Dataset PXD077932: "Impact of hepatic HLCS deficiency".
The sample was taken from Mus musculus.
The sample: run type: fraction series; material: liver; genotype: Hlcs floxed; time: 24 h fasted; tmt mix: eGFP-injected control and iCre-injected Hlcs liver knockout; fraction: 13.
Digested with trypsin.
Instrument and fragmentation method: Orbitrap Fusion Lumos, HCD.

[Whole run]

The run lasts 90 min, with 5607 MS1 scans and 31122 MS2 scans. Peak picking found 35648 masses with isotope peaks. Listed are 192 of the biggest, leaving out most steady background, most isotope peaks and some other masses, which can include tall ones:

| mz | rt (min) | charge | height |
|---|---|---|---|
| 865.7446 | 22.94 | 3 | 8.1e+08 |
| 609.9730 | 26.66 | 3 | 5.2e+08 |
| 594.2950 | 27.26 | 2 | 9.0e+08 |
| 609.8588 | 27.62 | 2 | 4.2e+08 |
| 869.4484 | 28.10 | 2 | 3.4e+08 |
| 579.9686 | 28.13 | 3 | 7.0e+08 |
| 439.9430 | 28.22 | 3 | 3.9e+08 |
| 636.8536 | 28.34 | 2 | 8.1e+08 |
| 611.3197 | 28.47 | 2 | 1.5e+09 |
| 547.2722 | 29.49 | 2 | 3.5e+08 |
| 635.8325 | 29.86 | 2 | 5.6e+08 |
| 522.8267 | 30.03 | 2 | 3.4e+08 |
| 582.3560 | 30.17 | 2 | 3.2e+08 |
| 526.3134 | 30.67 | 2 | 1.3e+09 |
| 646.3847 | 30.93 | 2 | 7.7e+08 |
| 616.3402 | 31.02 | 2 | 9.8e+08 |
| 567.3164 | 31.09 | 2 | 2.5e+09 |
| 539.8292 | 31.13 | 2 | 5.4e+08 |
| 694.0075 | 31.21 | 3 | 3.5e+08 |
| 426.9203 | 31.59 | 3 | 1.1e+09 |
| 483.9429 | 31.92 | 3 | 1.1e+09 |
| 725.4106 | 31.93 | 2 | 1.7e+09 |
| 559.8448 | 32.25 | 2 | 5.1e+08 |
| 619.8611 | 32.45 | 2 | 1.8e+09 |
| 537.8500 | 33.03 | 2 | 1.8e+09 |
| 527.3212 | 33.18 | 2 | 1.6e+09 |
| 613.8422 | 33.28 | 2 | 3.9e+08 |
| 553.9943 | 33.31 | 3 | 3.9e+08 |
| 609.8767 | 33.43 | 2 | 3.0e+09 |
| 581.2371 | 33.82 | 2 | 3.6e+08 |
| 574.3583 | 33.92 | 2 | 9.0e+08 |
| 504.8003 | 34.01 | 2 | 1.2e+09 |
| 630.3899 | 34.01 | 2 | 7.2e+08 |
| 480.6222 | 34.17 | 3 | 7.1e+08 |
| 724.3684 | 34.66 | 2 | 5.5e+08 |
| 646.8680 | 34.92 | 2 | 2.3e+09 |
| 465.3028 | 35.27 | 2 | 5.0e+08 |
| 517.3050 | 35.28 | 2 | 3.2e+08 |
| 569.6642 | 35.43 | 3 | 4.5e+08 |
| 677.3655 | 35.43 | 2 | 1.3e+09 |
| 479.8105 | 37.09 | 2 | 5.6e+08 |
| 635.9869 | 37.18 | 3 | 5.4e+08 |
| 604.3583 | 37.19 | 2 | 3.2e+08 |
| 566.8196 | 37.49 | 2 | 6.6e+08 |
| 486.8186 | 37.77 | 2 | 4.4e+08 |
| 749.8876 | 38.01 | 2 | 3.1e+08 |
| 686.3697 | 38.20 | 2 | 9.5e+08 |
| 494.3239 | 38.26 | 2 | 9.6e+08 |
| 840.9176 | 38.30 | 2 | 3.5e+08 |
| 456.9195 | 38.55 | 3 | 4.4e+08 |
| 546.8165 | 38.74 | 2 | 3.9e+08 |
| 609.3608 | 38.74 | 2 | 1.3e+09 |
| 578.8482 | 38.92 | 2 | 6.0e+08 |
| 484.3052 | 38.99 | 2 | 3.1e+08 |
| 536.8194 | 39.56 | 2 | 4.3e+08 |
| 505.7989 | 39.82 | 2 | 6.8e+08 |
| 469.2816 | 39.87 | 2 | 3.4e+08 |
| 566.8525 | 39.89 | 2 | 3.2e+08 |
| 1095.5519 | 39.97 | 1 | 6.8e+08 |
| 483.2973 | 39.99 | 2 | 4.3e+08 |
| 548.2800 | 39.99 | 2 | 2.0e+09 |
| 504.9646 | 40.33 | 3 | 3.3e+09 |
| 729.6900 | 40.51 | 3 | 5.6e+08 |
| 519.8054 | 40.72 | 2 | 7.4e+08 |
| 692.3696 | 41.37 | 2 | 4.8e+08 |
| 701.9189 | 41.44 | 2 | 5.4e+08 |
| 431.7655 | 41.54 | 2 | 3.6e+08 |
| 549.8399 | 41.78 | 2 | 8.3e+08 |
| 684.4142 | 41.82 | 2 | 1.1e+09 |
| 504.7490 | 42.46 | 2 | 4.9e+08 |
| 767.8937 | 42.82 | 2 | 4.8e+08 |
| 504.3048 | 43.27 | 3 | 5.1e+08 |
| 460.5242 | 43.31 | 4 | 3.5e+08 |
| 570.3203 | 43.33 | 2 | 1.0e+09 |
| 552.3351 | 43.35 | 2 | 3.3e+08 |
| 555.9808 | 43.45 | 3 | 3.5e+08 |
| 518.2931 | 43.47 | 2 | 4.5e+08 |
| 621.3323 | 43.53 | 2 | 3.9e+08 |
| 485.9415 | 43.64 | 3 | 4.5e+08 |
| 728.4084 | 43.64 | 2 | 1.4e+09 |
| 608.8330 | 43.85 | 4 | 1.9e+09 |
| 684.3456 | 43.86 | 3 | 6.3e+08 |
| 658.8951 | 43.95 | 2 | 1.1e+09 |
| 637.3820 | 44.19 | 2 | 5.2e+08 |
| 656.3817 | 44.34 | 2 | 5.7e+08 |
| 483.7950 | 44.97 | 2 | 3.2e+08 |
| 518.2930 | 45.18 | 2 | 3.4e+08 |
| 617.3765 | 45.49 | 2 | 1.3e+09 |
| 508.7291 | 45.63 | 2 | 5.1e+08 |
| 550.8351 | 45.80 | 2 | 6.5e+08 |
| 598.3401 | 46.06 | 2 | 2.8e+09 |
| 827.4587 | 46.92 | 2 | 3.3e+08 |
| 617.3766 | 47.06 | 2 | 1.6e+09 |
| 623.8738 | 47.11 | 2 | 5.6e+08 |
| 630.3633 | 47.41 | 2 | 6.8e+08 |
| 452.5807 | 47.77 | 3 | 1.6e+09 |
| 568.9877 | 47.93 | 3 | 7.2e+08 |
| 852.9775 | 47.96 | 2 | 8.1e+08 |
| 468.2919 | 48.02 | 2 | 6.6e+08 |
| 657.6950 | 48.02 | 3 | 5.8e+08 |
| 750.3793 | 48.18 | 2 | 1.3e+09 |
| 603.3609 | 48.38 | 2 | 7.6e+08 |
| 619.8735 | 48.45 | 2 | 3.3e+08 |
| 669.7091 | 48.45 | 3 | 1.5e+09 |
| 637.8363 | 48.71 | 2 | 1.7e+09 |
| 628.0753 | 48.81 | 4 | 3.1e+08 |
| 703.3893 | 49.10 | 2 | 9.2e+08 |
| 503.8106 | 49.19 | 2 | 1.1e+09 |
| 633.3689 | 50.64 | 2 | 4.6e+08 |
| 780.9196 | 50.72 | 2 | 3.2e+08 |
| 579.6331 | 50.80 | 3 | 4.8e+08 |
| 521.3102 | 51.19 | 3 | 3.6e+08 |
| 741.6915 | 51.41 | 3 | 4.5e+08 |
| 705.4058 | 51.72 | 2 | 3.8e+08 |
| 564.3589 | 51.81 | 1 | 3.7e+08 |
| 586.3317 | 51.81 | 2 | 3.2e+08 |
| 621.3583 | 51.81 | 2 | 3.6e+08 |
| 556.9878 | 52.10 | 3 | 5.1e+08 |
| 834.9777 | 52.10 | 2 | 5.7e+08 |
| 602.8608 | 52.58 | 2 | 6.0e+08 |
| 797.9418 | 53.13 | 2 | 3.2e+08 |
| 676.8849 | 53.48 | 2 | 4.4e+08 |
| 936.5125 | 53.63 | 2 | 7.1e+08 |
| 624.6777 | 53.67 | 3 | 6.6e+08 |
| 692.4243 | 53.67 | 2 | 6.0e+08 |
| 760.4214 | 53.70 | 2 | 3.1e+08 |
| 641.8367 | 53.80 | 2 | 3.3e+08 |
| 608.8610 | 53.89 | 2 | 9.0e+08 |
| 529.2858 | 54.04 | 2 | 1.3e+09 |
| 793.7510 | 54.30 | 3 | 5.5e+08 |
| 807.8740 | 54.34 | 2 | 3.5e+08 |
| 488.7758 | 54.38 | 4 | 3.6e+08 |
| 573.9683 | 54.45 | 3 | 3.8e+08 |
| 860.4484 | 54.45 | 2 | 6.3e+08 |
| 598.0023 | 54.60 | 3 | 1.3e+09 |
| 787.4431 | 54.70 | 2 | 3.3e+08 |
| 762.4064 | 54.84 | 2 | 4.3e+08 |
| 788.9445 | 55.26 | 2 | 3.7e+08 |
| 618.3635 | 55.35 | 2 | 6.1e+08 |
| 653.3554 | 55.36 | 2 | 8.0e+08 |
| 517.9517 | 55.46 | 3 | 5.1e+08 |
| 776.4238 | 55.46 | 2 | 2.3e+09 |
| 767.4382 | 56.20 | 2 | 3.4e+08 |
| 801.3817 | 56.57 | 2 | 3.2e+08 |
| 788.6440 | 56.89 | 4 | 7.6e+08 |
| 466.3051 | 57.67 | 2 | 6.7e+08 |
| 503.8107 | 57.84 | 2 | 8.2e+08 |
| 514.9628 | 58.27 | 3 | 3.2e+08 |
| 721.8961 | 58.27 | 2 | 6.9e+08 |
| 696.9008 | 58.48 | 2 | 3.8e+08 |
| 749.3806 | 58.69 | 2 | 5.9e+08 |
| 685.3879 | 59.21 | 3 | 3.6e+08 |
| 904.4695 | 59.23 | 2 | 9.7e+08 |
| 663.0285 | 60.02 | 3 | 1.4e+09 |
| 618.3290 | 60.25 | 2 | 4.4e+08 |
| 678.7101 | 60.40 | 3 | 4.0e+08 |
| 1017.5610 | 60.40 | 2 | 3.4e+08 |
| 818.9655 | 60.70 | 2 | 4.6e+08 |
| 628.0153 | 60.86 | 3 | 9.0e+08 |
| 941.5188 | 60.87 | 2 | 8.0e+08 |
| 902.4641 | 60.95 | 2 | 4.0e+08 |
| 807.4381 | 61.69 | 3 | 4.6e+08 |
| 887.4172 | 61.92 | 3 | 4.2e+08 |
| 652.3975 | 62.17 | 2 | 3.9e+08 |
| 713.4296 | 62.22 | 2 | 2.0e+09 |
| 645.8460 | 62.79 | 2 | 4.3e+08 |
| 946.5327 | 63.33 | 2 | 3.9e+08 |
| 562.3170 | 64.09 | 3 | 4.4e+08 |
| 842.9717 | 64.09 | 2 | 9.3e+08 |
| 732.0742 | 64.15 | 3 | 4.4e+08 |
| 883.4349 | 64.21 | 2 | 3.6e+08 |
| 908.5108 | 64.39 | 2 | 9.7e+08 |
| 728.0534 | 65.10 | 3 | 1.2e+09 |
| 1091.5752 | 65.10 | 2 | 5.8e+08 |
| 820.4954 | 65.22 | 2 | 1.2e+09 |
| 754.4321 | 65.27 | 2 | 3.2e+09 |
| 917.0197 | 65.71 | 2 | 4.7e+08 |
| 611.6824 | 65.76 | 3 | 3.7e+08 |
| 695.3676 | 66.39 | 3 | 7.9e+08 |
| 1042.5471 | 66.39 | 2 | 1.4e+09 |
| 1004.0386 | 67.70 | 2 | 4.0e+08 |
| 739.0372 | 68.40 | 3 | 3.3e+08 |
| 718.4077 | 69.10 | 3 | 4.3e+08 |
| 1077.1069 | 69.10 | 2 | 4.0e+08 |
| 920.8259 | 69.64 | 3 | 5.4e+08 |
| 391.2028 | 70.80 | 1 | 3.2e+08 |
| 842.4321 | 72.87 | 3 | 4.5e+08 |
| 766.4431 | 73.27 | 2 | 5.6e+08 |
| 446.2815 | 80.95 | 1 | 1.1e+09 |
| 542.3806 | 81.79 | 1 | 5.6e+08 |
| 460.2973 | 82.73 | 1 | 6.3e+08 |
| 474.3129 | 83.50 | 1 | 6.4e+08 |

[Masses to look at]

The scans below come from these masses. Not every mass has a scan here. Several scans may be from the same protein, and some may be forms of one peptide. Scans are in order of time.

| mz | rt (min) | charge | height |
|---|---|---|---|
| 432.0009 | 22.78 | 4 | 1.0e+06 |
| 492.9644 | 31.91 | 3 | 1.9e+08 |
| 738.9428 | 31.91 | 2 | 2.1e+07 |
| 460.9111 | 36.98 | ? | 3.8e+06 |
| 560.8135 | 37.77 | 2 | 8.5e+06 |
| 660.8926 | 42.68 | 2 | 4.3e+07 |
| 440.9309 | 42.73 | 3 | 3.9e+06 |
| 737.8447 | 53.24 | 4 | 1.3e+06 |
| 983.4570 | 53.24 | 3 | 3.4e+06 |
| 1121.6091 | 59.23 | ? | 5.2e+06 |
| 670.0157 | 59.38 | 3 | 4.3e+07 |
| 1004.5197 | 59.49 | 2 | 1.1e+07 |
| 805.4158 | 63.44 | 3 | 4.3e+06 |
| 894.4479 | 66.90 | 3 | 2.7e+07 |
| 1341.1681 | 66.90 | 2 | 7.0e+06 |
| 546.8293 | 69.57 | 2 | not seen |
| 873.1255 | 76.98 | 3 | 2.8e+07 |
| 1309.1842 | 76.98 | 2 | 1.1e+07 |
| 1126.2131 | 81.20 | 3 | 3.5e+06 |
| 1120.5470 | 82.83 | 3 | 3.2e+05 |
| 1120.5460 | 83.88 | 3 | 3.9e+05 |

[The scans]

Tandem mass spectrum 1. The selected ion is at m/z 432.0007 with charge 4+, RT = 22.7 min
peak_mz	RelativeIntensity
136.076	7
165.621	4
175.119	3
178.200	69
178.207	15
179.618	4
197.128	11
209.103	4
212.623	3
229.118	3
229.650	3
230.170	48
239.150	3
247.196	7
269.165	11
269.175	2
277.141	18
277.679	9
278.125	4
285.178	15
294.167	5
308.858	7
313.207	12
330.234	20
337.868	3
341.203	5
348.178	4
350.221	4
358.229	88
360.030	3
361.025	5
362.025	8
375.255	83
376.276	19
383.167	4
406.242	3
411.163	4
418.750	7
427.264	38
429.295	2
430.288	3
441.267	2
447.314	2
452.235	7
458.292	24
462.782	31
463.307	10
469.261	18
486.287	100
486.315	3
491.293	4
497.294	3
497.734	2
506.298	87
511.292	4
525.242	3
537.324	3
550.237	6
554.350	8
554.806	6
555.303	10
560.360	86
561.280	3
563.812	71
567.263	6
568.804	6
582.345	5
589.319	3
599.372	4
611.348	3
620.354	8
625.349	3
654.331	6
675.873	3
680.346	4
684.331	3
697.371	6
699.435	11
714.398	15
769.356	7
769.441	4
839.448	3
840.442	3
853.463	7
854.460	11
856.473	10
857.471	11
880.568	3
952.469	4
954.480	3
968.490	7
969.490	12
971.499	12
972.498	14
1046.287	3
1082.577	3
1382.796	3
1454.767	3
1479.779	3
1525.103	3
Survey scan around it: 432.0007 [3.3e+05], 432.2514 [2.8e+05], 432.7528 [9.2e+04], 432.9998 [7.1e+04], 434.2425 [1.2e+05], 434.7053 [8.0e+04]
Putative peptide: (tmt)-QQLDSAHRPSK(tmt)
Confidence: near certain, 99%
Competing matches: -
What each peak is: 486.287: b2; 358.229: b1; 506.298: y7^2; 560.360: y3; 563.812: y8^2; 230.170: whole tag; 427.264: y5^2; 462.782: y6^2; 458.292: a2; 330.234: a1; 376.276: y1; 469.261: b2-NH3; 285.178: y5^3; 714.398: b4; 854.460: b6-H2O; 699.435: y4-NH3; 463.307: y2; 555.303: y8-NH3^2; 620.354: y9^2; 452.235: SAHR internal; 308.858: y6^3; 418.750: y5-NH3^2; 554.806: y8-H2O^2; 697.371: b4-NH3; 582.345: b3-NH3; 294.167: HR internal; 599.372: b3; 350.221: y4-NH3^2; 209.103: AH internal; 411.163: DSAH internal; 337.868: y7^3; 611.348: y9-H2O^2; 497.294: y7-H2O^2; 675.873: y10-NH3^2; 229.118: LD internal

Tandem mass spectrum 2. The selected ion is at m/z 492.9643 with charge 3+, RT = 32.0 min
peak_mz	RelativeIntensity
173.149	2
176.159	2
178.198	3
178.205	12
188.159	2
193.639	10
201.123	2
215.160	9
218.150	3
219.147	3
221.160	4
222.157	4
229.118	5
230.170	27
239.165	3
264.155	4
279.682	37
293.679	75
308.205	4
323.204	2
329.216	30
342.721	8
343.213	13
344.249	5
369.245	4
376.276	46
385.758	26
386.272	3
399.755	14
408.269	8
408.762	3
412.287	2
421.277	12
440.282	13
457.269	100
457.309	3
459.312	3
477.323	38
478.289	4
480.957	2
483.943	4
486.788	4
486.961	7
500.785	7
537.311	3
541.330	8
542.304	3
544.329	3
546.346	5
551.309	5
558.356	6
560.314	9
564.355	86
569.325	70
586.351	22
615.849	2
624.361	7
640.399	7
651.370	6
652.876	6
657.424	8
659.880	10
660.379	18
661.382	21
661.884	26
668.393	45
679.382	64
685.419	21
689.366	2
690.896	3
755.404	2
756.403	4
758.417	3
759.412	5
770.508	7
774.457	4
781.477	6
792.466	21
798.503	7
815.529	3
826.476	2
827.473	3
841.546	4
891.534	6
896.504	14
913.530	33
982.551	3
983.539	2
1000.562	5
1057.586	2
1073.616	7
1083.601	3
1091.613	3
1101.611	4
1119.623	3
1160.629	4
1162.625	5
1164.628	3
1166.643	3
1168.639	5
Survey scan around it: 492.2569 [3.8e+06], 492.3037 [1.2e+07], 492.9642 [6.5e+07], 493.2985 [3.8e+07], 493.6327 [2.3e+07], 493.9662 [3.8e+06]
Putative peptide: (tmt)-RAEVLDSTK(tmt)
Confidence: near certain, 99%
Competing matches: -
What each peak is: 457.269: b6^2; 564.355: y3; 293.679: b3^2; 569.325: b3-NH3; 679.382: y4; 376.276: y1; 668.393: b4-NH3; 477.323: y2; 913.530: b6; 230.170: whole tag; 586.351: b3; 792.466: y5; 685.419: b4; 399.755: b5^2; 896.504: b6-NH3; 343.213: b4^2; 440.282: b2-NH3; 193.639: b1^2; 657.424: a4; 1073.616: a8; 486.961: precursor-H2O^3; 770.508: a5; 798.503: b5; 500.785: b7^2; 781.477: b5-NH3; 891.534: y6; 558.356: a3; 1000.562: b7; 229.118: EV internal; 551.309: b8^2; 546.346: y3-H2O; 1101.611: b8; 774.457: y5-H2O; 542.304: b8-H2O^2; 386.272: b1; 459.312: y2-H2O; 1083.601: b8-H2O; 457.309: b2; 239.165: y2^2; 537.311: y8-H2O^2; 1091.613: y8; 982.551: b7-H2O; 983.539: b7-NH3; 201.123: EV-CO internal

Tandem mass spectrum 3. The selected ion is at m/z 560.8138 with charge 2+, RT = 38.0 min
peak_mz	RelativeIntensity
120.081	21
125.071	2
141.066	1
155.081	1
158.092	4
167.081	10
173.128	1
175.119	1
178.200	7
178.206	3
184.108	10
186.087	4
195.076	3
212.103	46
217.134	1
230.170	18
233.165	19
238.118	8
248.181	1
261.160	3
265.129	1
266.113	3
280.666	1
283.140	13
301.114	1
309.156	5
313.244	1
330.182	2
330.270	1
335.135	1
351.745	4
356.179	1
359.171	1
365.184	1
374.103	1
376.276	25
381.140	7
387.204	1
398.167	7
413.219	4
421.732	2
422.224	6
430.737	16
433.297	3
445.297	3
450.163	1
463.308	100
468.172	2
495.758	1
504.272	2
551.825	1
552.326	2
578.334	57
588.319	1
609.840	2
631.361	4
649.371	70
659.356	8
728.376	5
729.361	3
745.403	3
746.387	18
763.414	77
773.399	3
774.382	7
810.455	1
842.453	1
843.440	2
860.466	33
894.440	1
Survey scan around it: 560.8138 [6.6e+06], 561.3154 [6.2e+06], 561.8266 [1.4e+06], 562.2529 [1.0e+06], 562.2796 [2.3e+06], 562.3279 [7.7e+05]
Putative peptide: LFPNADSK(tmt)
Confidence: near certain, 99%
Competing matches: -
What each peak is: 463.308: y2; 763.414: y5; 649.371: y4; 578.334: y3; 212.103: PN internal; 860.466: y6; 376.276: y1; 120.081: imm(F); 233.165: a2; 746.387: y5-NH3; 230.170: whole tag; 430.737: y6^2; 283.140: PNA internal; 184.108: PN-CO internal; 398.167: PNAD internal; 422.224: y6-NH3^2; 158.092: NA-CO internal; 631.361: y4-H2O; 186.087: NA internal; 261.160: b2; 445.297: y2-H2O; 745.403: y5-H2O; 504.272: y7^2; 843.440: y6-NH3; 421.732: y6-H2O^2; 301.114: NAD internal; 359.171: FPN internal; 495.758: y7-NH3^2; 842.453: y6-H2O

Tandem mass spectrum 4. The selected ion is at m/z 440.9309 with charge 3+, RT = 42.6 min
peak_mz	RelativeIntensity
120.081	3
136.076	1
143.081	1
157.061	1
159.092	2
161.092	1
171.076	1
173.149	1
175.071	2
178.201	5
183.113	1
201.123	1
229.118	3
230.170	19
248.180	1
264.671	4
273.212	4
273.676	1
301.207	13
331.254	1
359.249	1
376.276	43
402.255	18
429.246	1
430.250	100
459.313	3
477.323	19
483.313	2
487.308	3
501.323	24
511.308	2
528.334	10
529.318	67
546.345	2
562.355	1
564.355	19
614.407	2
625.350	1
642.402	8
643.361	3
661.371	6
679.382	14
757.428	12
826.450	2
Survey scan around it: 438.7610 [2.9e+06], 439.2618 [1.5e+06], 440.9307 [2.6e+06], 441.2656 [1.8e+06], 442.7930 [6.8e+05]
Against scan 2, this peptide measures about 156.10 Da lighter. Recurring here: that scan's y1, y2, y3 and y4. Shifted by that mass: that scan's b2 to 301.207 (b1 here), b3 to 430.250 (b2 here), b4 to 529.318 (b3 here), b5 to 642.402 (b4 here), b6 to 757.428 (b5 here).
Putative peptide: (tmt)-AEVLDSTK(tmt)
Confidence: near certain, 99%
Competing matches: -
What each peak is: 430.250: b2; 529.318: b3; 376.276: y1; 501.323: a3; 230.170: whole tag; 477.323: y2; 564.355: y3; 402.255: a2; 679.382: y4; 301.207: b1; 757.428: b5; 642.402: b4; 661.371: y4-H2O; 273.212: a1; 229.118: EV internal; 459.313: y2-H2O; 614.407: a4; 511.308: b3-H2O; 826.450: b6-H2O; 546.345: y3-H2O; 359.249: y1-NH3; 273.676: y3-H2O^2; 201.123: EV-CO internal

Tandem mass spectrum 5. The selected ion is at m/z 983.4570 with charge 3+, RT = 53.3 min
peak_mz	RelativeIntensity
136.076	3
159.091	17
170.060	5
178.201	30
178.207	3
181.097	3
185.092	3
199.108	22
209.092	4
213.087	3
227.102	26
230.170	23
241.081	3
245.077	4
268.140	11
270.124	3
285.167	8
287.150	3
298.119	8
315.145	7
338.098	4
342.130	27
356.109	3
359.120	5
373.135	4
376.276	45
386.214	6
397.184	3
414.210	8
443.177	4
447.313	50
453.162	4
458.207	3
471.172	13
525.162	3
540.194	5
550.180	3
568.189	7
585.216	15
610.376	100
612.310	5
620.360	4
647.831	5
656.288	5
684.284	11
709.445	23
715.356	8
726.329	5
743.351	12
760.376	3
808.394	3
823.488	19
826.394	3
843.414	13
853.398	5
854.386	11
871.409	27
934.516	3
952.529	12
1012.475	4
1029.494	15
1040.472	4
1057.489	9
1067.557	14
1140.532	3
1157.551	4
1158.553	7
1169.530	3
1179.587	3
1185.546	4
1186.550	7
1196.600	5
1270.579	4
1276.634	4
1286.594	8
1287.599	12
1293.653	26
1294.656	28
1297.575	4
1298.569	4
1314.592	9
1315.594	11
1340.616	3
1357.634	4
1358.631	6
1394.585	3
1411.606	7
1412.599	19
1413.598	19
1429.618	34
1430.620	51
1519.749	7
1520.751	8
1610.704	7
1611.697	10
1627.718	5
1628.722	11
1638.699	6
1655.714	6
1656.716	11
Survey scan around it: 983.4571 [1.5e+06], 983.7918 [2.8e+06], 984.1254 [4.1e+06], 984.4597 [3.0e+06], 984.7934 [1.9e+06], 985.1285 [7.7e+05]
Putative peptide: QREPTMQWQEDPEPEDENVYAK(tmt)
Confidence: near certain, 99%
Competing matches: -
What each peak is: 610.376: y3; 1430.620: b11 isotope; 447.313: y2; 376.276: y1; 1429.618: b11; 1294.656: y9 isotope; 871.409: b7; 342.130: EDP internal; 227.102: EP internal; 1293.653: y9; 709.445: y4; 230.170: whole tag; 199.108: PT internal; 1413.598: b11-NH3 isotope; 1412.599: b11-NH3; 823.488: y5; 159.091: imm(W); 1029.494: a8; 585.216: PEDEN internal; 1067.557: y7; 843.414: a7; 471.172: EDPE internal; 743.351: b6; 952.529: y6; 1287.599: a10 isotope; 1315.594: b10 isotope; 268.140: b2-NH3; 1656.716: b13 isotope; 854.386: b7-NH3; 684.284: PEDENV internal; 1314.592: b10; 1057.489: b8; 1520.751: y11 isotope; 1286.594: a10; 285.167: b2; 715.356: a6; 414.210: b3; 1411.606: b11-H2O; 315.145: QW internal; 1519.749: y11; 1655.714: b13; 386.214: a3; 1638.699: b13-NH3; 1627.718: a13; 853.398: b7-H2O; 1196.600: y8; 612.310: b5; 359.120: DEN internal; 726.329: b6-NH3; 1276.634: y9-NH3; 245.077: ED internal; 1185.546: b9; 1040.472: b8-NH3; 1157.551: a9; 1298.569: b10-NH3 isotope; 1297.575: b10-NH3; 373.135: QED internal; 209.092: EP-H2O internal; 213.087: DP internal; 934.516: y6-H2O; 287.150: QW-CO internal; 397.184: b3-NH3; 136.076: imm(Y); 760.376: y11^2; 181.097: PT-H2O internal; 458.207: PTMQ internal; 185.092: DP-CO internal

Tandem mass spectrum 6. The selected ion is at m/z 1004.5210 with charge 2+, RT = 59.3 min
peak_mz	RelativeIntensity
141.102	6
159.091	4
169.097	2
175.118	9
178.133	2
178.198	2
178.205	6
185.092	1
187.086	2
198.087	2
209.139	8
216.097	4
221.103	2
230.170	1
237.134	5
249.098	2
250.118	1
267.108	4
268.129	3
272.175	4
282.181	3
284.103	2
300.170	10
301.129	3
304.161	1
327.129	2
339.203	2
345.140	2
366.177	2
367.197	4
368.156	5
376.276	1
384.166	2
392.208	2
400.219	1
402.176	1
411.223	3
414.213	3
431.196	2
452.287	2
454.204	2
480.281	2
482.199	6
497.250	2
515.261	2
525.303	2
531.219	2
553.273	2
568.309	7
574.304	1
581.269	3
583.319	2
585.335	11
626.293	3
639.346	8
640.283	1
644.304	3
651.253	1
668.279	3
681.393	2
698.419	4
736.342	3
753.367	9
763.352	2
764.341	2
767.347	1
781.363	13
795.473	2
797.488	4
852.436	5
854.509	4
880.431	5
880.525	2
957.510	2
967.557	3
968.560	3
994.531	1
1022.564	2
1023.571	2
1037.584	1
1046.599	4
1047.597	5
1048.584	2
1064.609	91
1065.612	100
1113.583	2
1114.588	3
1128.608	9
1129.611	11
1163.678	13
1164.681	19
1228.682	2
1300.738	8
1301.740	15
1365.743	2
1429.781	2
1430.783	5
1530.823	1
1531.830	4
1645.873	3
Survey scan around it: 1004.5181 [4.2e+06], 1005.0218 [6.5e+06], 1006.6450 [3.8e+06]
Putative peptide: LWNTEHVPSM(ox)VLPALER
Confidence: near certain, 99%
Competing matches: -
What each peak is: 1065.612: y10-CH4SO isotope; 1064.609: y10-CH4SO; 1163.678: y11-CH4SO; 781.363: b6; 585.335: y5; 1129.611: y10 isotope; 300.170: b2; 753.367: a6; 1128.608: y10; 175.118: y1; 1300.738: y12-CH4SO; 568.309: y5-NH3; 880.431: b7; 852.436: a7; 272.175: a2; 159.091: imm(W); 698.419: y6; 797.488: y7; 968.560: y9-CH4SO isotope; 626.293: b5-H2O; 414.213: b3; 644.304: b5; 967.557: y9-CH4SO; 497.250: b4-H2O; 763.352: b6-H2O; 880.525: y8-CH4SO; 515.261: b4; 681.393: y6-NH3; 1429.781: y13-CH4SO; 764.341: b6-NH3; 400.219: y3-NH3; 304.161: y2; 1530.823: y14-CH4SO

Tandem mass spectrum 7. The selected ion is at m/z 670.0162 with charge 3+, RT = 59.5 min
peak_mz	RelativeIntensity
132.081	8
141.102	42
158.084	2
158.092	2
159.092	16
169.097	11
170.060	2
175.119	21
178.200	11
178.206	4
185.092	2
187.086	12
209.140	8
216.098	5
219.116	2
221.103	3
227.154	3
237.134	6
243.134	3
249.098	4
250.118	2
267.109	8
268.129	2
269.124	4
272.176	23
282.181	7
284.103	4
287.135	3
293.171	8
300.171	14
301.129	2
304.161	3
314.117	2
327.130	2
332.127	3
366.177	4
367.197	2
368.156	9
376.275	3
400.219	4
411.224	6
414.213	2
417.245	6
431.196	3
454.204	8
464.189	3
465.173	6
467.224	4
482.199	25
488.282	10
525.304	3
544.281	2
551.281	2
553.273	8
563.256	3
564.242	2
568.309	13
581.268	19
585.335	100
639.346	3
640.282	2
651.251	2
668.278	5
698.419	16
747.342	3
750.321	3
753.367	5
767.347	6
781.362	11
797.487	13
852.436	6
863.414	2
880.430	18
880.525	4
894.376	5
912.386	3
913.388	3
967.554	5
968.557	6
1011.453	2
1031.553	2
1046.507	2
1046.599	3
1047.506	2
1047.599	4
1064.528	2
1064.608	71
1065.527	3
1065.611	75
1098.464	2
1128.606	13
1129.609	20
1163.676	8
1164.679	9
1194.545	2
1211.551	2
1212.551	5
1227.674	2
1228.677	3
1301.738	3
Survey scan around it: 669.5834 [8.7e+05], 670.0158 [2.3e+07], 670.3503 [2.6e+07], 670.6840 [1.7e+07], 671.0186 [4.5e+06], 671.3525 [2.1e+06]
Same neutral mass as scan 6, at another charge and at about the same time. Recurring here: scan 6's b6, b7, y1, y2, y5, y6, y7 and y10.
Putative peptide: LWNTEHVPSM(ox)VLPALER
Confidence: near certain, 99%
Competing matches: -
What each peak is: 585.335: y5; 1065.611: y10-CH4SO isotope; 1064.608: y10-CH4SO; 482.199: NTEH internal; 272.176: a2; 175.119: y1; 880.430: b7; 159.092: imm(W); 698.419: y6; 300.171: b2; 1128.606: y10; 797.487: y7; 568.309: y5-NH3; 781.362: b6; 488.282: y4; 368.156: TEH internal; 1164.679: y11-CH4SO isotope; 1163.676: y11-CH4SO; 293.171: y5^2; 282.181: LPA internal; 411.224: PALE internal; 852.436: a7; 417.245: y3; 968.557: y9-CH4SO isotope; 753.367: a6; 967.554: y9-CH4SO; 400.219: y3-NH3; 880.525: y8-CH4SO; 467.224: TEHV internal; 366.177: EHV internal; 287.135: y2-NH3; 332.127: PSM(ox) internal; 431.196: VPSM(ox) internal; 304.161: y2; 1047.506: b9-H2O isotope; 158.092: y1-NH3; 1046.507: b9-H2O; 314.117: PSM(ox)-H2O internal; 544.281: PSM(ox)VL internal; 414.213: b3; 1031.553: y9; 1227.674: y11; 1211.551: b10

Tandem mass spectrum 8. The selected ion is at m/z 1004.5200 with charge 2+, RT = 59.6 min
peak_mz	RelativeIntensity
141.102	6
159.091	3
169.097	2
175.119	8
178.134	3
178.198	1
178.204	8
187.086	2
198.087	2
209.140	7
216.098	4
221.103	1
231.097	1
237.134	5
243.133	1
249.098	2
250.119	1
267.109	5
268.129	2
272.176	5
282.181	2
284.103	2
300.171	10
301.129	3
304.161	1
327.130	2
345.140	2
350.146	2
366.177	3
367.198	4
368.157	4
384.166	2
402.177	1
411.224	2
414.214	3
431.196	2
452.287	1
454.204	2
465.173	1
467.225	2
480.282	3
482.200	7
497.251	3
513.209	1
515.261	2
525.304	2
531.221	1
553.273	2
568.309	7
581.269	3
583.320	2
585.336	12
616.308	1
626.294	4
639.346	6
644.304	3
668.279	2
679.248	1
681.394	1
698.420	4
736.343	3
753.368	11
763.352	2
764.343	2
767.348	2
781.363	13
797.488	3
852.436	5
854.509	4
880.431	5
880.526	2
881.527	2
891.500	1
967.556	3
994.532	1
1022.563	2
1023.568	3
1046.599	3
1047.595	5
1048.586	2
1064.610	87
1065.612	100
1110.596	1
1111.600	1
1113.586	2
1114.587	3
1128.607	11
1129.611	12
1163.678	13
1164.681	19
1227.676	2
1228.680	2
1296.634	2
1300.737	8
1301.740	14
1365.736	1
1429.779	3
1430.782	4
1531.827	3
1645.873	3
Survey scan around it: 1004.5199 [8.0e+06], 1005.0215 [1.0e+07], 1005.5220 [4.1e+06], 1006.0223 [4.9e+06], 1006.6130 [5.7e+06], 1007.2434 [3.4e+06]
The same neutral mass as scan 7, in a different charge state and at about the same time. The peaks in common include scan 7's b7, y1, y2, y5, y6, y7, y10 and y11.
Putative peptide: LWNTEHVPSM(ox)VLPALER
Confidence: near certain, 99%
Competing matches: -
What each peak is: 1065.612: y10-CH4SO isotope; 1064.610: y10-CH4SO; 1163.678: y11-CH4SO; 781.363: b6; 585.336: y5; 1129.611: y10 isotope; 753.368: a6; 1128.607: y10; 300.171: b2; 175.119: y1; 1300.737: y12-CH4SO; 568.309: y5-NH3; 272.176: a2; 852.436: a7; 880.431: b7; 1430.782: y13-CH4SO isotope; 698.420: y6; 626.294: b5-H2O; 159.091: imm(W); 967.556: y9-CH4SO; 414.214: b3; 797.488: y7; 497.251: b4-H2O; 644.304: b5; 1429.779: y13-CH4SO; 515.261: b4; 1228.680: y11 isotope; 763.352: b6-H2O; 881.527: y8-CH4SO isotope; 764.343: b6-NH3; 1227.676: y11; 880.526: y8-CH4SO; 1111.600: y10-H2O isotope; 681.394: y6-NH3; 616.308: a5; 1110.596: y10-H2O; 304.161: y2

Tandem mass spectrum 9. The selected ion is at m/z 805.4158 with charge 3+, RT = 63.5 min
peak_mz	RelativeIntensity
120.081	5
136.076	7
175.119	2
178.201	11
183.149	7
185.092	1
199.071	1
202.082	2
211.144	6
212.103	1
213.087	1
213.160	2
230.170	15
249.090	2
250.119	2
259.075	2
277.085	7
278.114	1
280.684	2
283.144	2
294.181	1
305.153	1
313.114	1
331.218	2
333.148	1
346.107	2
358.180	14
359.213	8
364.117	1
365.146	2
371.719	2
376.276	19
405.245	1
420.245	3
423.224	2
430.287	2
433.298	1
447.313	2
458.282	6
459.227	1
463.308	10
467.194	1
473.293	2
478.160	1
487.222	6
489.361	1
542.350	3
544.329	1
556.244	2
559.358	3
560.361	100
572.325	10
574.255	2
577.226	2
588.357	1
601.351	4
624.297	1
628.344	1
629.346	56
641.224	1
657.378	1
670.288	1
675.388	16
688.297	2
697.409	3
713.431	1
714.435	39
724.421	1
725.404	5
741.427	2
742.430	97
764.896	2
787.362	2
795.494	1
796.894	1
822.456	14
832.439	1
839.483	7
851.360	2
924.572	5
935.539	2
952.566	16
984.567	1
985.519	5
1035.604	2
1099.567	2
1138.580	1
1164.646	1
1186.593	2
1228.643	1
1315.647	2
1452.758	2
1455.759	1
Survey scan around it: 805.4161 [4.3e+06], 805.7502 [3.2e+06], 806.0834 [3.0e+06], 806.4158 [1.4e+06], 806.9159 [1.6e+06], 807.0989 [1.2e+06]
Putative peptide: (tmt)-EVNGLPIM(ox)ESNYFDPSK(tmt)
Confidence: near certain, 99%
Competing matches: -
What each peak is: 560.361: y3; 742.430: b5; 629.346: b4; 714.435: a5; 376.276: y1; 952.566: b7; 675.388: y4; 230.170: whole tag; 822.456: y5; 358.180: PIM(ox) internal; 572.325: b3; 463.308: y2; 359.213: b1; 136.076: imm(Y); 183.149: LP-CO internal; 277.085: M(ox)E internal; 839.483: b6; 458.282: b2; 211.144: LP internal; 487.222: PIM(ox)E internal; 924.572: a7; 985.519: y6; 725.404: b5-NH3; 120.081: imm(F); 601.351: a4; 542.350: y3-H2O; 250.119: NY-CO internal; 259.075: M(ox)E-H2O internal; 280.684: y3^2; 331.218: a1; 1099.567: y7; 688.297: PIM(ox)ESN internal; 1186.593: y8; 346.107: M(ox)ES-H2O internal; 935.539: b7-NH3; 430.287: a2; 249.090: M(ox)E-CO internal; 202.082: SN internal; 1035.604: b8-CH4SO; 365.146: SNY internal; 1315.647: y9; 574.255: PIM(ox)ES internal; 364.117: M(ox)ES internal; 724.421: b5-H2O; 544.329: a3; 213.087: DP internal; 185.092: PS internal; 478.160: M(ox)ESN internal; 1164.646: b9-CH4SO; 1228.643: b9; 657.378: y4-H2O; 278.114: NY internal

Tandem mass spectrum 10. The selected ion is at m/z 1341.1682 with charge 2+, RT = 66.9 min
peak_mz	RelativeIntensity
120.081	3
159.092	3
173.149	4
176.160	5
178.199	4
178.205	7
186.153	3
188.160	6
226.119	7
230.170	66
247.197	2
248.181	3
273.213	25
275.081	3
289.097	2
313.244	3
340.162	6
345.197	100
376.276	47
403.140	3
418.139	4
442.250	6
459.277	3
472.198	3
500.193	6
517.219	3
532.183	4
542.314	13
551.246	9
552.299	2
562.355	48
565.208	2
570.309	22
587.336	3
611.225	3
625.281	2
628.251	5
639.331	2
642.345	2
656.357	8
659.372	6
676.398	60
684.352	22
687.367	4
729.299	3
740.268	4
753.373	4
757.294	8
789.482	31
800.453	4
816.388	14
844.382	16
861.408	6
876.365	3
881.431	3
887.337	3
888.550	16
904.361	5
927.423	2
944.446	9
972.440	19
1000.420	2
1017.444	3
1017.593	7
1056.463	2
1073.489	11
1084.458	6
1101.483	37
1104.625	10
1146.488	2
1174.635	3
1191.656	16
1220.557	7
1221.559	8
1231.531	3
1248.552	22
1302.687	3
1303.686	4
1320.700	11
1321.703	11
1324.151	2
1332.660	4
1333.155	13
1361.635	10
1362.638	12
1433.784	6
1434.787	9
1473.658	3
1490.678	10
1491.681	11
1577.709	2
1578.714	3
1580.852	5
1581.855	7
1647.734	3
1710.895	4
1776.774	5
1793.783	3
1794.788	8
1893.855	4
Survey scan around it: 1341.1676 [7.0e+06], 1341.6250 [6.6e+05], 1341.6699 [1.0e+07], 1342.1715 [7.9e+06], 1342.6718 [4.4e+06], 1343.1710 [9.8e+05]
Putative peptide: (tmt)-DPQNC(cam)QEFLESSEVINWK(tmt)
Confidence: near certain, 99%
Competing matches: -
What each peak is: 345.197: b1; 230.170: whole tag; 676.398: y3; 562.355: y2; 376.276: y1; 1101.483: b7; 789.482: y4; 1248.552: b8; 570.309: b3; 684.352: b4; 972.440: b6; 844.382: b5; 1191.656: y8; 888.550: y5; 816.388: a5; 542.314: a3; 1362.638: b9 isotope; 1321.703: y9 isotope; 1073.489: a7; 1491.681: b10 isotope; 1320.700: y9; 1361.635: b9; 1104.625: y7; 1490.678: b10; 1434.787: y10 isotope; 944.446: a6; 656.357: a4; 757.294: PQNC(cam)QE internal; 1221.559: a8 isotope; 1220.557: a8; 1581.855: y11 isotope; 226.119: PQ internal; 1017.593: y6; 1433.784: y10; 659.372: y3-NH3; 340.162: PQN internal; 1084.458: b7-NH3; 500.193: PQNC(cam) internal; 442.250: b2; 628.251: PQNC(cam)Q internal; 1580.852: y11; 1303.686: y9-H2O isotope; 1332.660: precursor-NH3^2; 532.183: NC(cam)QE internal; 418.139: C(cam)QE internal; 1174.635: y8-NH3; 1793.783: b13; 1231.531: b8-NH3; 1578.714: b11 isotope; 159.092: imm(W); 120.081: imm(F); 1302.687: y9-H2O; 275.081: NC(cam) internal; 403.140: QNC(cam) internal; 1473.658: b10-NH3; 289.097: C(cam)Q internal; 552.299: b3-H2O; 565.208: C(cam)QEF internal; 1577.709: b11

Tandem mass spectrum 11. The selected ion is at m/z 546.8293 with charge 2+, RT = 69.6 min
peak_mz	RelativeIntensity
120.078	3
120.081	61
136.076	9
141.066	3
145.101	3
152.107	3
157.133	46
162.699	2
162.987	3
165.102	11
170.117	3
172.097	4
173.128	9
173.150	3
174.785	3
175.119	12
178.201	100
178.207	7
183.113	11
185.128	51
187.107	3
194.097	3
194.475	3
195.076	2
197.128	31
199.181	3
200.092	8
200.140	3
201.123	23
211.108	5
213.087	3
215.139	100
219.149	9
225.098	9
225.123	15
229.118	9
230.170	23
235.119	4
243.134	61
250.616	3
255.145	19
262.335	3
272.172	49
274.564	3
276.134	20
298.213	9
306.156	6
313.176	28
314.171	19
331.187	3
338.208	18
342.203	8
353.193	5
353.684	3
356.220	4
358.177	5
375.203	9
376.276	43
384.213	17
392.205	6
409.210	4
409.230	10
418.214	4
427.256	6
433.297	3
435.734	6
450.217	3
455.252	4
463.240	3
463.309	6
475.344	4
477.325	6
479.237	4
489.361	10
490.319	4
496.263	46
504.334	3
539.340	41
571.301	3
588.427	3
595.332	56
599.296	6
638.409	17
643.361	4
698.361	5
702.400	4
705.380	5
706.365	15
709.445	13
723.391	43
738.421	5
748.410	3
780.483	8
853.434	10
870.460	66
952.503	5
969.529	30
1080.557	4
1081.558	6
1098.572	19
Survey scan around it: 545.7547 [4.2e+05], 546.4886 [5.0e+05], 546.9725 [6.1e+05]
Putative peptide: none found

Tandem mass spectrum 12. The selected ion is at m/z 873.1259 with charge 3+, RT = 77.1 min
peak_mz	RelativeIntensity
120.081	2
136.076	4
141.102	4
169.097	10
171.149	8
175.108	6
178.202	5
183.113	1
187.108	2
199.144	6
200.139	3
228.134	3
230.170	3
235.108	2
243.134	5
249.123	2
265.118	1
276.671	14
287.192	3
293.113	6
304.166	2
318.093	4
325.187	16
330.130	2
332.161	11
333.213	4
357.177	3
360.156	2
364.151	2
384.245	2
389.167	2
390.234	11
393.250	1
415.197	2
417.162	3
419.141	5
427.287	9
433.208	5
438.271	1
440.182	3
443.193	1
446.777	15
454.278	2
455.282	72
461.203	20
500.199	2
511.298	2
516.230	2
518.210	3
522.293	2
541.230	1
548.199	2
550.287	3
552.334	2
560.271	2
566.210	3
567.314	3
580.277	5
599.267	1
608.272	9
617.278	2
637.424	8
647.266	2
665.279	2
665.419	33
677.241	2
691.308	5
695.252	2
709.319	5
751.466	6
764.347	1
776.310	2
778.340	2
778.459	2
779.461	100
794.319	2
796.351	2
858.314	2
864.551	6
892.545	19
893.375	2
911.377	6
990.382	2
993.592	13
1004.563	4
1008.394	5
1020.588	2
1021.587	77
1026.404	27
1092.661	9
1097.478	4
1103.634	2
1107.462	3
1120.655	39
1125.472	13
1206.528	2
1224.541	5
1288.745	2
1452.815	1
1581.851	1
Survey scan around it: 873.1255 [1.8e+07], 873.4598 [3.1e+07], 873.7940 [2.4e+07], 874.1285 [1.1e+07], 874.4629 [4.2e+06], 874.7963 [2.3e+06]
Putative peptide: (tmt)-GPAPLNLEVPAYEFTSDDVVVVG
Confidence: near certain, 99%
Competing matches: -
What each peak is: 779.461: b6; 1021.587: b8; 455.282: b3; 1120.655: b9; 665.419: b5; 461.203: PAYE internal; 892.545: b7; 325.187: PLN internal; 993.592: a8; 332.161: PAY internal; 169.097: PA internal; 1092.661: a9; 427.287: a3; 608.272: PAYEF internal; 171.149: VV-CO internal; 637.424: a5; 199.144: VV internal; 175.108: y2; 864.551: a7; 293.113: YE internal; 751.466: a6; 709.319: PAYEFT internal; 243.134: LE internal; 419.141: TSDD internal; 318.093: SDD internal; 141.102: PA-CO internal; 136.076: imm(Y); 1004.563: b8-NH3; 287.192: b1; 230.170: whole tag; 440.182: YEF internal; 200.139: LN-CO internal; 417.162: SDDV internal; 567.314: PLNLE internal; 357.177: NLE internal; 228.134: LN internal; 1288.745: b11; 249.123: FT internal; 1103.634: b9-NH3; 120.081: imm(F); 552.334: b4; 384.245: b2; 235.108: AY internal; 364.151: AYE internal; 330.130: DDV internal; 438.271: PLNL internal; 541.230: YEFT internal; 265.118: YE-CO internal

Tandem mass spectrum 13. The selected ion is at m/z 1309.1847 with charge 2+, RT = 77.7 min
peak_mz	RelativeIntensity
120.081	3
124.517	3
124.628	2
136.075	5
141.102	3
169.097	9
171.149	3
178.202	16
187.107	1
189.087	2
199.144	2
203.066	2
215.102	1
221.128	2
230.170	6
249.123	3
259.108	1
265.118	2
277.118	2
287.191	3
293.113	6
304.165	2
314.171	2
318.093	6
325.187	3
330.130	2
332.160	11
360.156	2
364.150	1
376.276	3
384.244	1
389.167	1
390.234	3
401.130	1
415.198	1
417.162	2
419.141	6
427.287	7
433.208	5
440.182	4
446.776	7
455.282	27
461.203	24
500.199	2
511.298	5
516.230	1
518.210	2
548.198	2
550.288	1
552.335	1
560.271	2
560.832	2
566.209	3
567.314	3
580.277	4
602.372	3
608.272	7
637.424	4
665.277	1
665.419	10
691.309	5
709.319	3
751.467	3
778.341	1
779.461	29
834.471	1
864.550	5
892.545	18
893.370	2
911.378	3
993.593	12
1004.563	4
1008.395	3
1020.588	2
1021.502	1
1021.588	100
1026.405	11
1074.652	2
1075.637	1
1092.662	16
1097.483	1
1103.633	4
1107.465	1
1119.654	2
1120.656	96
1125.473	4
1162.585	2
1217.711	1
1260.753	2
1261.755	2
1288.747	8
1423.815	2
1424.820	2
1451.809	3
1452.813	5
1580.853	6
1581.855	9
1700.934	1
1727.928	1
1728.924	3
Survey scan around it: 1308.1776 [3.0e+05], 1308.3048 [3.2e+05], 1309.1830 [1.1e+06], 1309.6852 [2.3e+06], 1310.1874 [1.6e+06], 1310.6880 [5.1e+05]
The same neutral mass as scan 12, in a different charge state. Recurring here: that scan's b3, b4, b5, b6, b7, b8, b9 and b11.
Putative peptide: (tmt)-GPAPLNLEVPAYEFTSDDVVVVG
Confidence: near certain, 99%
Competing matches: -
What each peak is: 1021.588: b8; 1120.656: b9; 779.461: b6; 455.282: b3; 461.203: PAYE internal; 892.545: b7; 1092.662: a9; 993.593: a8; 332.160: PAY internal; 665.419: b5; 169.097: PA internal; 1581.855: b13 isotope; 1288.747: b11; 608.272: PAYEF internal; 427.287: a3; 419.141: TSDD internal; 293.113: YE internal; 318.093: SDD internal; 230.170: whole tag; 1580.853: b13; 136.075: imm(Y); 1452.813: b12 isotope; 864.550: a7; 637.424: a5; 1103.633: b9-NH3; 1004.563: b8-NH3; 440.182: YEF internal; 751.467: a6; 567.314: PLNLE internal; 325.187: PLN internal; 249.123: FT internal; 1451.809: b12; 287.191: b1; 171.149: VV-CO internal; 120.081: imm(F); 141.102: PA-CO internal; 709.319: PAYEFT internal; 417.162: SDDV internal; 199.144: VV internal; 265.118: YE-CO internal; 1424.820: a12 isotope; 314.171: DVV internal; 1261.755: a11 isotope; 221.128: FT-CO internal; 189.087: TS internal; 1260.753: a11; 277.118: EF internal; 203.066: SD internal; 330.130: DDV internal; 1423.815: a12; 552.335: b4; 364.150: AYE internal; 384.244: b2; 187.107: DV-CO internal; 259.108: EF-H2O internal; 1727.928: b14; 1217.711: b10; 215.102: DV internal

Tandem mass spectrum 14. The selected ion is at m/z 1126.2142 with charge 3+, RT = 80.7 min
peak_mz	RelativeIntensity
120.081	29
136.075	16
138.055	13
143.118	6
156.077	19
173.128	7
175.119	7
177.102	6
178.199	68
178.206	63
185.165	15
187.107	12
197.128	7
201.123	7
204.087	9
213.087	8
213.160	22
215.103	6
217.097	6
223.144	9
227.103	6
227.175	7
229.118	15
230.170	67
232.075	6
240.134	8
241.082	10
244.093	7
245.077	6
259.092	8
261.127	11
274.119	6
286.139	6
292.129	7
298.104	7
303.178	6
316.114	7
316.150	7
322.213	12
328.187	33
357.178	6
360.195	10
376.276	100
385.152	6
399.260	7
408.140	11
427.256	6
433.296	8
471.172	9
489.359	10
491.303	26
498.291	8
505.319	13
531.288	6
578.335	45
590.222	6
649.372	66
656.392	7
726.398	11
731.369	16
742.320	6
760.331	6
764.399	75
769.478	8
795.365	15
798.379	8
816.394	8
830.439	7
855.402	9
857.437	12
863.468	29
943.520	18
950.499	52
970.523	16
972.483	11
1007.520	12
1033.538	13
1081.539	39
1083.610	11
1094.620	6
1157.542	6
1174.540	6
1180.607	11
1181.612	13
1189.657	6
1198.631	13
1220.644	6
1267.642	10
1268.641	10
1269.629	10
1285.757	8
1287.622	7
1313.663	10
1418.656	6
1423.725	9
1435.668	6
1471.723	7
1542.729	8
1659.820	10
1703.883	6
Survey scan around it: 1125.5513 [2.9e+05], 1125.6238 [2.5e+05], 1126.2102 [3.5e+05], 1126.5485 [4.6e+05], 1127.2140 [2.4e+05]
Putative peptide: (tmt)-DVAC(cam)GTGVDSIMLVEEGFSVMSVDASDK(tmt)
Confidence: very likely, 90%
Competing matches: -
What each peak is: 376.276: y1; 764.399: y5; 230.170: whole tag; 649.372: y4; 950.499: y7; 578.335: y3; 1081.539: y8; 120.081: imm(F); 863.468: y6; 491.303: y2; 1181.612: y9 isotope; 1180.607: y9; 1268.641: y10 isotope; 1267.642: y10; 292.129: GFS internal; 298.104: EEG-H2O internal; 1471.723: y12; 316.114: EEG internal; 316.150: DSI internal; 286.139: VDA internal; 1435.668: b12; 274.119: GFS-H2O internal

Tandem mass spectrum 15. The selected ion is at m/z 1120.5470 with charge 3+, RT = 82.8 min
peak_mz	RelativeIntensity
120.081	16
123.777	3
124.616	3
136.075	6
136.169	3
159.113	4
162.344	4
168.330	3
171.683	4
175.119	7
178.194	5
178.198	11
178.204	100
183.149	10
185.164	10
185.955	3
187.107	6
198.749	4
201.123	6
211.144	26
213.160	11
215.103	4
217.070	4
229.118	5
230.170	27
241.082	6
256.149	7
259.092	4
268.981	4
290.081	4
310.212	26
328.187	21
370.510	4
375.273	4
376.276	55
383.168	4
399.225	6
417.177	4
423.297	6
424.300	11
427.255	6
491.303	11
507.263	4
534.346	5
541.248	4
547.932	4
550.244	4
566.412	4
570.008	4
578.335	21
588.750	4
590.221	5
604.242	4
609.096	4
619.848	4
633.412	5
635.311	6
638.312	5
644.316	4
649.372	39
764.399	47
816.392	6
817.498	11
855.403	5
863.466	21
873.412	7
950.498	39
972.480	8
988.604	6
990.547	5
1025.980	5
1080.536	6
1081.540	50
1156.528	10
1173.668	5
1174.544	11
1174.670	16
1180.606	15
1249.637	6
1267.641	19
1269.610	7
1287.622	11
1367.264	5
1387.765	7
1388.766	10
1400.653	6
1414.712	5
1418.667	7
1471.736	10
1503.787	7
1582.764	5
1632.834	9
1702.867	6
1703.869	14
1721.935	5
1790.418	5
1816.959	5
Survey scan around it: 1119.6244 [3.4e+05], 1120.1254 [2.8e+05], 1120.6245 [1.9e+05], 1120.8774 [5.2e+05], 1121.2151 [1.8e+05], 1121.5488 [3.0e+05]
Compared with scan 14, the neutral mass is about 17.00 Da lighter. The peaks in common include scan 14's y4, y5, y6, y7, y8, y9, y10 and y12. Shifted by that mass: that scan's b12 to 1418.667 (b14 here).
Putative peptide: VLDVAC(cam)GTGVDSIMLVEEGFSVMSVDASDK(tmt)
Confidence: near certain, 99%
Competing matches: -
What each peak is: 376.276: y1; 1081.540: y8; 764.399: y5; 649.372: y4; 950.498: y7; 230.170: whole tag; 863.466: y6; 578.335: y3; 328.187: b3; 1267.641: y10; 120.081: imm(F); 1180.606: y9; 1174.544: b12; 491.303: y2; 213.160: b2; 1287.622: b13; 1156.528: b12-H2O; 1471.736: y12; 185.164: a2; 972.480: b10; 1418.667: b14; 873.412: b9; 1269.610: b13-H2O; 241.082: EE-H2O internal; 1400.653: b14-H2O; 201.123: SI internal; 399.225: LDVA internal; 1249.637: y10-H2O; 187.107: SV internal; 816.392: b8; 427.255: b4; 229.118: LD internal; 1582.764: y13-H2O; 855.403: b9-H2O; 1414.712: y11; 159.113: SV-CO internal; 215.103: DV internal; 259.092: EE internal

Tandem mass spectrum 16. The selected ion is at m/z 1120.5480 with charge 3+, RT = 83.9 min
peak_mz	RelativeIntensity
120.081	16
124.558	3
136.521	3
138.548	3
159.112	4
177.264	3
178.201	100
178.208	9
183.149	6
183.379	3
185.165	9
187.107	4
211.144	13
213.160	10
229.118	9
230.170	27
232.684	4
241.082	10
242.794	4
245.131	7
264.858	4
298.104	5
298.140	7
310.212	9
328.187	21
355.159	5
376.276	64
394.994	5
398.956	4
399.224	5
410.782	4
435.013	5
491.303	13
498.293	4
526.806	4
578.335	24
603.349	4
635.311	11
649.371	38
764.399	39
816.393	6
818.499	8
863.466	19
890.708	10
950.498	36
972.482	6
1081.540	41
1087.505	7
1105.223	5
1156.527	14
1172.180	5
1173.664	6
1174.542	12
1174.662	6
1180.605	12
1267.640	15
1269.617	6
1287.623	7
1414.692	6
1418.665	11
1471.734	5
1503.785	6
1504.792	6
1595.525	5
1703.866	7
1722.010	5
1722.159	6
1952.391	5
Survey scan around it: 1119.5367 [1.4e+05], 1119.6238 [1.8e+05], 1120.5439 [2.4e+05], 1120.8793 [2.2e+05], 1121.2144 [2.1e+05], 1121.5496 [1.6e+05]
The same precursor as scan 15. Shared peaks include scan 15's y4, y5, y6, y7, y8, y9, y10 and y12.
Putative peptide: VLDVAC(cam)GTGVDSIMLVEEGFSVMSVDASDK(tmt)
Confidence: near certain, 98%
Competing matches: -
What each peak is: 376.276: y1; 1081.540: y8; 764.399: y5; 649.371: y4; 950.498: y7; 230.170: whole tag; 578.335: y3; 328.187: b3; 863.466: y6; 120.081: imm(F); 1267.640: y10; 1156.527: b12-H2O; 491.303: y2; 1174.542: b12; 1180.605: y9; 1418.665: b14; 213.160: b2; 229.118: LD internal; 185.165: a2; 245.131: IM internal; 1287.623: b13; 1087.505: b11; 972.482: b10; 1269.617: b13-H2O; 816.393: b8; 1471.734: y12; 399.224: LDVA internal; 498.293: b5; 159.112: SV-CO internal; 187.107: SV internal

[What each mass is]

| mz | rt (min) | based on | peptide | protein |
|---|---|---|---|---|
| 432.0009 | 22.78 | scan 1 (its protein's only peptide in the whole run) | (tmt)-QQLDSAHRPSK(tmt) | Retreg1 (rests on one peptide) |
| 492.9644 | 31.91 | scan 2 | (tmt)-RAEVLDSTK(tmt) | Uqcrfs1 |
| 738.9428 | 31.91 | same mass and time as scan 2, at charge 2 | (tmt)-RAEVLDSTK(tmt) | Uqcrfs1 |
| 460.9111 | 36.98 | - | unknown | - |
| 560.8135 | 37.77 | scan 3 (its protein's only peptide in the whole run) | LFPNADSK(tmt) | Mapk1 (rests on one peptide) |
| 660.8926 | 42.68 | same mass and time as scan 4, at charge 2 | (tmt)-AEVLDSTK(tmt) | Uqcrfs1 |
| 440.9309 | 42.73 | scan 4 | (tmt)-AEVLDSTK(tmt) | Uqcrfs1 |
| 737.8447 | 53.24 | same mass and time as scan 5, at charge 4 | QREPTMQWQEDPEPEDENVYAK(tmt) | Ndufb11 |
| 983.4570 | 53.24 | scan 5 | QREPTMQWQEDPEPEDENVYAK(tmt) | Ndufb11 |
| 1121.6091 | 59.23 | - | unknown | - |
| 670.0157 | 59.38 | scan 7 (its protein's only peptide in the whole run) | LWNTEHVPSM(ox)VLPALER | Akr1d1 (rests on one peptide) |
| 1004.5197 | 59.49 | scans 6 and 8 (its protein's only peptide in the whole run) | LWNTEHVPSM(ox)VLPALER | Akr1d1 (rests on one peptide) |
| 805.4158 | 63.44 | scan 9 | (tmt)-EVNGLPIM(ox)ESNYFDPSK(tmt) | Ndufb11 |
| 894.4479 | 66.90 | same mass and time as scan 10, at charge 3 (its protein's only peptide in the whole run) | (tmt)-DPQNC(cam)QEFLESSEVINWK(tmt) | Glyat (rests on one peptide) |
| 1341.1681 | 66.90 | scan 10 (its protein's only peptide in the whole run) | (tmt)-DPQNC(cam)QEFLESSEVINWK(tmt) | Glyat (rests on one peptide) |
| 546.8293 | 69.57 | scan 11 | unknown | - |
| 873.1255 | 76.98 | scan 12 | (tmt)-GPAPLNLEVPAYEFTSDDVVVVG | Uqcrfs1 |
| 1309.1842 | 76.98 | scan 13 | (tmt)-GPAPLNLEVPAYEFTSDDVVVVG | Uqcrfs1 |
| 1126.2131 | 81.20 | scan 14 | (tmt)-DVAC(cam)GTGVDSIMLVEEGFSVMSVDASDK(tmt) | Gnmt |
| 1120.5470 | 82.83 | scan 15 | VLDVAC(cam)GTGVDSIMLVEEGFSVMSVDASDK(tmt) | Gnmt |
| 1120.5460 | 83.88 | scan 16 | VLDVAC(cam)GTGVDSIMLVEEGFSVMSVDASDK(tmt) | Gnmt |

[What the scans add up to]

- Scans 2, 4, 12 and 13: 3 peptides of Cytochrome b-c1 complex subunit Rieske, mitochondrial (Uqcrfs1, Q9CR68). These scans cover residues 93-101 and 252-274 of its 274 residues.
- Scans 5 and 9: 2 peptides of NADH dehydrogenase [ubiquinone] 1 beta subcomplex subunit 11, mitochondrial (Ndufb11, O09111). These scans cover residues 46-67 and 128-144 of its 151 residues.
- Scans 14, 15 and 16: 2 peptides of Glycine N-methyltransferase (Gnmt, Q9QXF8). These scans cover residues 61-90 of its 293 residues.